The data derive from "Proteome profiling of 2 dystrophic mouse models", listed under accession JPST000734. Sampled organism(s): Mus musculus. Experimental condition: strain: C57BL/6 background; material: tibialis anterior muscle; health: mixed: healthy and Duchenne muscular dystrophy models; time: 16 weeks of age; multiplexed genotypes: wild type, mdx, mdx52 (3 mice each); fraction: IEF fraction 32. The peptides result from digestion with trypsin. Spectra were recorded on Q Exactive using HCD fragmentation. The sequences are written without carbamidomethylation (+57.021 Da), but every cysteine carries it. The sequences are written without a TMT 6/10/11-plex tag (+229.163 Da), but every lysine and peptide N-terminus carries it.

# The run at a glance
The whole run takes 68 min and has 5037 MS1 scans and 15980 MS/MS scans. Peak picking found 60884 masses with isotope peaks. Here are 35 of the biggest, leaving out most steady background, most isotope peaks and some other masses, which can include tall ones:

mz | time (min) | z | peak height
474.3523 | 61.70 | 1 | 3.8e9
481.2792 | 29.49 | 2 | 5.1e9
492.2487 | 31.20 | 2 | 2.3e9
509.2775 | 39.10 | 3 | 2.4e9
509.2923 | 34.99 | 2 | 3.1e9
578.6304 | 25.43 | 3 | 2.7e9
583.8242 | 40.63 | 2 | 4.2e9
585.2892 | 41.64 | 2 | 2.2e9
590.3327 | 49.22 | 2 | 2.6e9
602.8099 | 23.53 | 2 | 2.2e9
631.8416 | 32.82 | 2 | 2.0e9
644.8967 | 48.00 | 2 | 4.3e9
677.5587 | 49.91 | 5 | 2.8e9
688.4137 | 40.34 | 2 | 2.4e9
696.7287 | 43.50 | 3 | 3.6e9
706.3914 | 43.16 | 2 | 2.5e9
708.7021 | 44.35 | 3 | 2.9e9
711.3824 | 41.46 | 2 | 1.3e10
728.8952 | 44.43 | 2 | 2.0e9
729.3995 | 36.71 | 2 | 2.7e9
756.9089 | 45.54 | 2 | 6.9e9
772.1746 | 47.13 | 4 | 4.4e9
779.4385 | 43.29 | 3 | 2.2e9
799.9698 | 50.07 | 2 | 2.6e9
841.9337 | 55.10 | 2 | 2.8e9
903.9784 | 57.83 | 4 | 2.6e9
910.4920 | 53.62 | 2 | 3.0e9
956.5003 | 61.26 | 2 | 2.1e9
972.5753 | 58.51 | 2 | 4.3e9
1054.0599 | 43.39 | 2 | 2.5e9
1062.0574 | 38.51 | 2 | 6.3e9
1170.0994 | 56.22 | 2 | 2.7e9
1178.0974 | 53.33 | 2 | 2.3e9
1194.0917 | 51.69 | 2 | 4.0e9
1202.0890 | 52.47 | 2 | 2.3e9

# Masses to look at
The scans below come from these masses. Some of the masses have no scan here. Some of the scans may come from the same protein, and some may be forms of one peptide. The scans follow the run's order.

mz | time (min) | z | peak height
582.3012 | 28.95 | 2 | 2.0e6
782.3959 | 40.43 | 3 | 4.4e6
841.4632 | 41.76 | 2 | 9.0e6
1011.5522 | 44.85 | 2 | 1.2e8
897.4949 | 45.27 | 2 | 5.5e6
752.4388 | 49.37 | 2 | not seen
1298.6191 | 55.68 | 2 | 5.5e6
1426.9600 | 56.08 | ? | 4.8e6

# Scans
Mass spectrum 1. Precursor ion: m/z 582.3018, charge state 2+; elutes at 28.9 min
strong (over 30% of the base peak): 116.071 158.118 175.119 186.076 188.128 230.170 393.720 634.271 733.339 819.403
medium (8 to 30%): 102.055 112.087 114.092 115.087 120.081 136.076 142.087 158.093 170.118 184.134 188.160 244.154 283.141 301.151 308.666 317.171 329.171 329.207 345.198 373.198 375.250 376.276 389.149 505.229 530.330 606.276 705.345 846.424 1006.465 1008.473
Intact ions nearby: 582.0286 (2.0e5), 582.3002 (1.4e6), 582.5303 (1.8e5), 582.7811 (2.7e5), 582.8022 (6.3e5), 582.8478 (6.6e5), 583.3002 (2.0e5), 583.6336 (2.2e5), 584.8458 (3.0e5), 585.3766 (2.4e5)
Interpretation: DCEVIE[+14.0157]R (90%)
From: Dynamin-1-like protein (Dnm1l, Q8K1M6)
Fragment assignments: y1 = 175.119; tag ion = 230.170; b3 = 634.271; b4 = 733.339; y6 = 819.403; y1-NH3 = 158.093; b1 = 345.198; b5 = 846.424; a3 = 606.276; y4 = 530.330; a4 = 705.345; R-NH3 immonium = 112.087; E immonium = 102.055; b2 = 505.229; int(CEV) = 389.149; y2-NH3 = 301.151

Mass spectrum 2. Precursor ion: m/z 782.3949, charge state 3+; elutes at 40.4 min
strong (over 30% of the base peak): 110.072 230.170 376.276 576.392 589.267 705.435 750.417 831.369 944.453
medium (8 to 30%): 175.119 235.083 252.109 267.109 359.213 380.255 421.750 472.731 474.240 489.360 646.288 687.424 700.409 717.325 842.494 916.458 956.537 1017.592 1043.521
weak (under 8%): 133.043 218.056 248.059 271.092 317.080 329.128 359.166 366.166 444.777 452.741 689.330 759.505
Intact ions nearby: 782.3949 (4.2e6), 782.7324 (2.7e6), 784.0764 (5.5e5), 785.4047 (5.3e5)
Interpretation: EDDGANIVCSVNHESLK (90%)
From: Cell adhesion molecule 3 (Cadm3, Q99N28)
Fragment assignments: b6 = 831.369; y3 = 576.392; y1 = 376.276; tag ion = 230.170; y4 = 705.435; b7 = 944.453; H immonium = 110.072; b3 = 589.267; b5 = 717.325; b8 = 1043.521; y2 = 489.360; b4 = 646.288; b2 = 474.240; y5 = 842.494; y4-H2O = 687.424; y6 = 956.537; int(NH) = 252.109; a7 = 916.458; y5 2+ = 421.750; b1 = 359.213; int(HE) = 267.109; C(cam) immonium = 133.043; a5 = 689.330

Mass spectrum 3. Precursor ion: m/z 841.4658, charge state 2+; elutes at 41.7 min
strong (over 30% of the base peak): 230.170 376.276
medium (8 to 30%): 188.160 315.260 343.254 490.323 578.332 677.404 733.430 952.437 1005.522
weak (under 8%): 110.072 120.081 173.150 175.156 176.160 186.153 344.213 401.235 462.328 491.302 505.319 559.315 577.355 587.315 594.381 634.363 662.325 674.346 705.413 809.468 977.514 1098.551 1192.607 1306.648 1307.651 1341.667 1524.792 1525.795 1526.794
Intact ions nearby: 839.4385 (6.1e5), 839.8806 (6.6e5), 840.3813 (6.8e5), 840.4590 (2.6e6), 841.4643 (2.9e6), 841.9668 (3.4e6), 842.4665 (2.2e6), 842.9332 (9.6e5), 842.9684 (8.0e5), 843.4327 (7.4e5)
Interpretation: LFSQGQDVSDK (99%)
From: Afadin (Afdn, Q9QZQ1)
Fragment assignments: tag ion = 230.170; y1 = 376.276; b1 = 343.254; a1 = 315.260; y4 = 677.404; b2 = 490.323; b7 = 1005.522; y3 = 578.332; b3 = 577.355; b4 = 705.413; a2 = 462.328; y7 = 977.514; b10 M+1 = 1307.651; b10 = 1306.648; y2 = 491.302; F immonium = 120.081; y9 = 1192.607

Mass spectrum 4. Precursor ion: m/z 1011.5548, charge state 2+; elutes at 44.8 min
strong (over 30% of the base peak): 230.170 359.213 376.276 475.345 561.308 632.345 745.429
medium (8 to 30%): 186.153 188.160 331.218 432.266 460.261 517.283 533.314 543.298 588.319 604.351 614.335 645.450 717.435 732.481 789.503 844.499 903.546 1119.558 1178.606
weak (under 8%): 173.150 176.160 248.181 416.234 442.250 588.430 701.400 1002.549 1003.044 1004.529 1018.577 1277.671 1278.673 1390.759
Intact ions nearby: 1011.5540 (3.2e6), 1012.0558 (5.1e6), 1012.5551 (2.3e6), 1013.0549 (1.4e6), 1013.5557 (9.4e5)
Interpretation: ETTALVCDNGSGLVK (99%)
From: Actin, alpha skeletal muscle (Acta1, P68134) (or a close relative)
Fragment assignments: tag ion = 230.170; y1 = 376.276; b4 = 632.345; b5 = 745.429; b1 = 359.213; b3 = 561.308; y2 = 475.345; b6 = 844.499; y7 = 903.546; b2 = 460.261; a1 = 331.218; y4 = 645.450; a4 = 604.351; y9 = 1178.606; b4-H2O = 614.335; y6 = 789.503; b3-H2O = 543.298; a5 = 717.435; a3 = 533.314; a2 = 432.266; b8 = 1119.558; y5 = 732.481; y10 M+1 = 1278.673; y10 = 1277.671; y3 = 588.430; parent-NH3 2+ = 1003.044; y8 = 1018.577; b2-H2O = 442.250; y11 = 1390.759; b7 = 1004.529; parent-H2O 2+ = 1002.549

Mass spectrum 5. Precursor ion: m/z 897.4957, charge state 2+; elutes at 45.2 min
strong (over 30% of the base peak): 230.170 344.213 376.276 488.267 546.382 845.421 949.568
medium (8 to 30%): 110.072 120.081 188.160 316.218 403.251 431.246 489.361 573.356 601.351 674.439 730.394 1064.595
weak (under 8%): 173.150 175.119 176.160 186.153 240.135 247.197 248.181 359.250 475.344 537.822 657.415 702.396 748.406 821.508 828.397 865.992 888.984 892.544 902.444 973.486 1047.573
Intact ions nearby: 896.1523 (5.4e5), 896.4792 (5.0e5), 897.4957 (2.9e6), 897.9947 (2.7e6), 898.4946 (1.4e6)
Interpretation: NSGIEN[+0.9840]GAFQGLK (99%)
From: Decorin (Dcn, P28654)
Fragment assignments: tag ion = 230.170; y1 = 376.276; y7 = 949.568; b6 = 845.421; b1 = 344.213; b3 = 488.267; y3 = 546.382; a4 = 573.356; b5 = 730.394; b4 = 601.351; b2 = 431.246; F immonium = 120.081; a1 = 316.218; y8 = 1064.595; y2 = 489.361; a2 = 403.251; y4 = 674.439; y5 = 821.508; parent-NH3 2+ = 888.984; b6-NH3 = 828.397; a5 = 702.396; y4-NH3 = 657.415; b8 = 973.486; b7 = 902.444; y6 = 892.544; y1-NH3 = 359.250; y8-NH3 = 1047.573

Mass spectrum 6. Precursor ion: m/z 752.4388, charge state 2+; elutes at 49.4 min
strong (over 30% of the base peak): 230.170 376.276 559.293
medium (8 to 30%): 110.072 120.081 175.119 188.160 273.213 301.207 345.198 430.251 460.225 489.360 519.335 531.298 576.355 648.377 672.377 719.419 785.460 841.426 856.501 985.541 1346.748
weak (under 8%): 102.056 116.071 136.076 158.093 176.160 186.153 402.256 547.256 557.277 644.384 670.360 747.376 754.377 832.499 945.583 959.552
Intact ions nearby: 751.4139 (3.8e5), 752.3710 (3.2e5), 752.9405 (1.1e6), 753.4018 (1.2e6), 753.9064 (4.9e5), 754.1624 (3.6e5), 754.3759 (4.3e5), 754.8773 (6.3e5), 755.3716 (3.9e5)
Interpretation: AEELLAEE[+14.0157]K (90%)
From: Dynamin-1-like protein (Dnm1l, Q8K1M6)
Fragment assignments: tag ion = 230.170; y1 = 376.276; b3 = 559.293; b4 = 672.377; b2 = 430.251; y2 = 519.335; b5 = 785.460; b1 = 301.207; y4 = 719.419; a1 = 273.213; b6 = 856.501; y3 = 648.377; b7 = 985.541; a3 = 531.298; y5 = 832.499; a4 = 644.384; a2 = 402.256; y6 = 945.583; E immonium = 102.056

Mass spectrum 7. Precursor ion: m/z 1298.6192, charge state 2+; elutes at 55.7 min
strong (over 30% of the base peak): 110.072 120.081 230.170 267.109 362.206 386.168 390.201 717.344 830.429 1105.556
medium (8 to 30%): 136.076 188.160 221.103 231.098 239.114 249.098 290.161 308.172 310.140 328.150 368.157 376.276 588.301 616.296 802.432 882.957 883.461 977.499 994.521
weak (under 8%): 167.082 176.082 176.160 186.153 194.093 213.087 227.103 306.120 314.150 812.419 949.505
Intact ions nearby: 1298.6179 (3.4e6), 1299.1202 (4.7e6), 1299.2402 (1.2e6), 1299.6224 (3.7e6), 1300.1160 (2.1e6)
Interpretation: CPETLFQPSFIGM[+15.9949]ESAGIHET (85%) or CPETLFQP[+15.9949]SFIGMESAGIHET (5%)
The peaks do not settle the modification site.
From: Actin, alpha skeletal muscle (Acta1, P68134) (or a close relative)
Fragment assignments for the first candidate: H immonium = 110.072; b1 = 390.201; tag ion = 230.170; a1 = 362.206; int(HE) = 267.109; b5 = 830.429; y3 = 386.168; b7 = 1105.556; b4 = 717.344; F immonium = 120.081; b6 = 977.499; b3 = 616.296; int(HE-H2O) = 249.098; int(HE-CO) = 239.114; int(GIH) = 308.172; y3-H2O = 368.157; y2-H2O = 231.098; a3 = 588.301; int(PET) = 328.150; int(PET-H2O) = 310.140; a5 = 802.432; b5-H2O = 812.419; a6 = 949.505; int(PE) = 227.103

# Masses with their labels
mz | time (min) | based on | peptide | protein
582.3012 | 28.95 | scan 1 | DCEVIE[+14.0157]R | Dnm1l
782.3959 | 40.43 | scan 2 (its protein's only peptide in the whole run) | EDDGANIVCSVNHESLK | Cadm3 (rests on one peptide)
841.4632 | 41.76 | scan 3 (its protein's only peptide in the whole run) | LFSQGQDVSDK | Afdn (rests on one peptide)
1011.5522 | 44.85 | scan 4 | ETTALVCDNGSGLVK | Acta1 (or a close relative)
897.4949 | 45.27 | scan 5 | NSGIEN[+0.9840]GAFQGLK | Dcn
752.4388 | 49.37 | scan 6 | AEELLAEE[+14.0157]K | Dnm1l
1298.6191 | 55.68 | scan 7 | CPETLFQPSFIGM[+15.9949]ESAGIHET (site uncertain) | Acta1 (or a close relative)
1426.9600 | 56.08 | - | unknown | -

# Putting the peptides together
- Scans 1 and 6: 2 peptides of Dynamin-1-like protein (Dnm1l, Q8K1M6). These scans cover residues 598-606 and 643-649 of its 736 residues.
- Scans 4 and 7: 2 peptides of Actin, alpha skeletal muscle (Acta1, P68134). These scans cover residues 6-20 and 259-279 of its 377 residues. Each could also come from a close relative.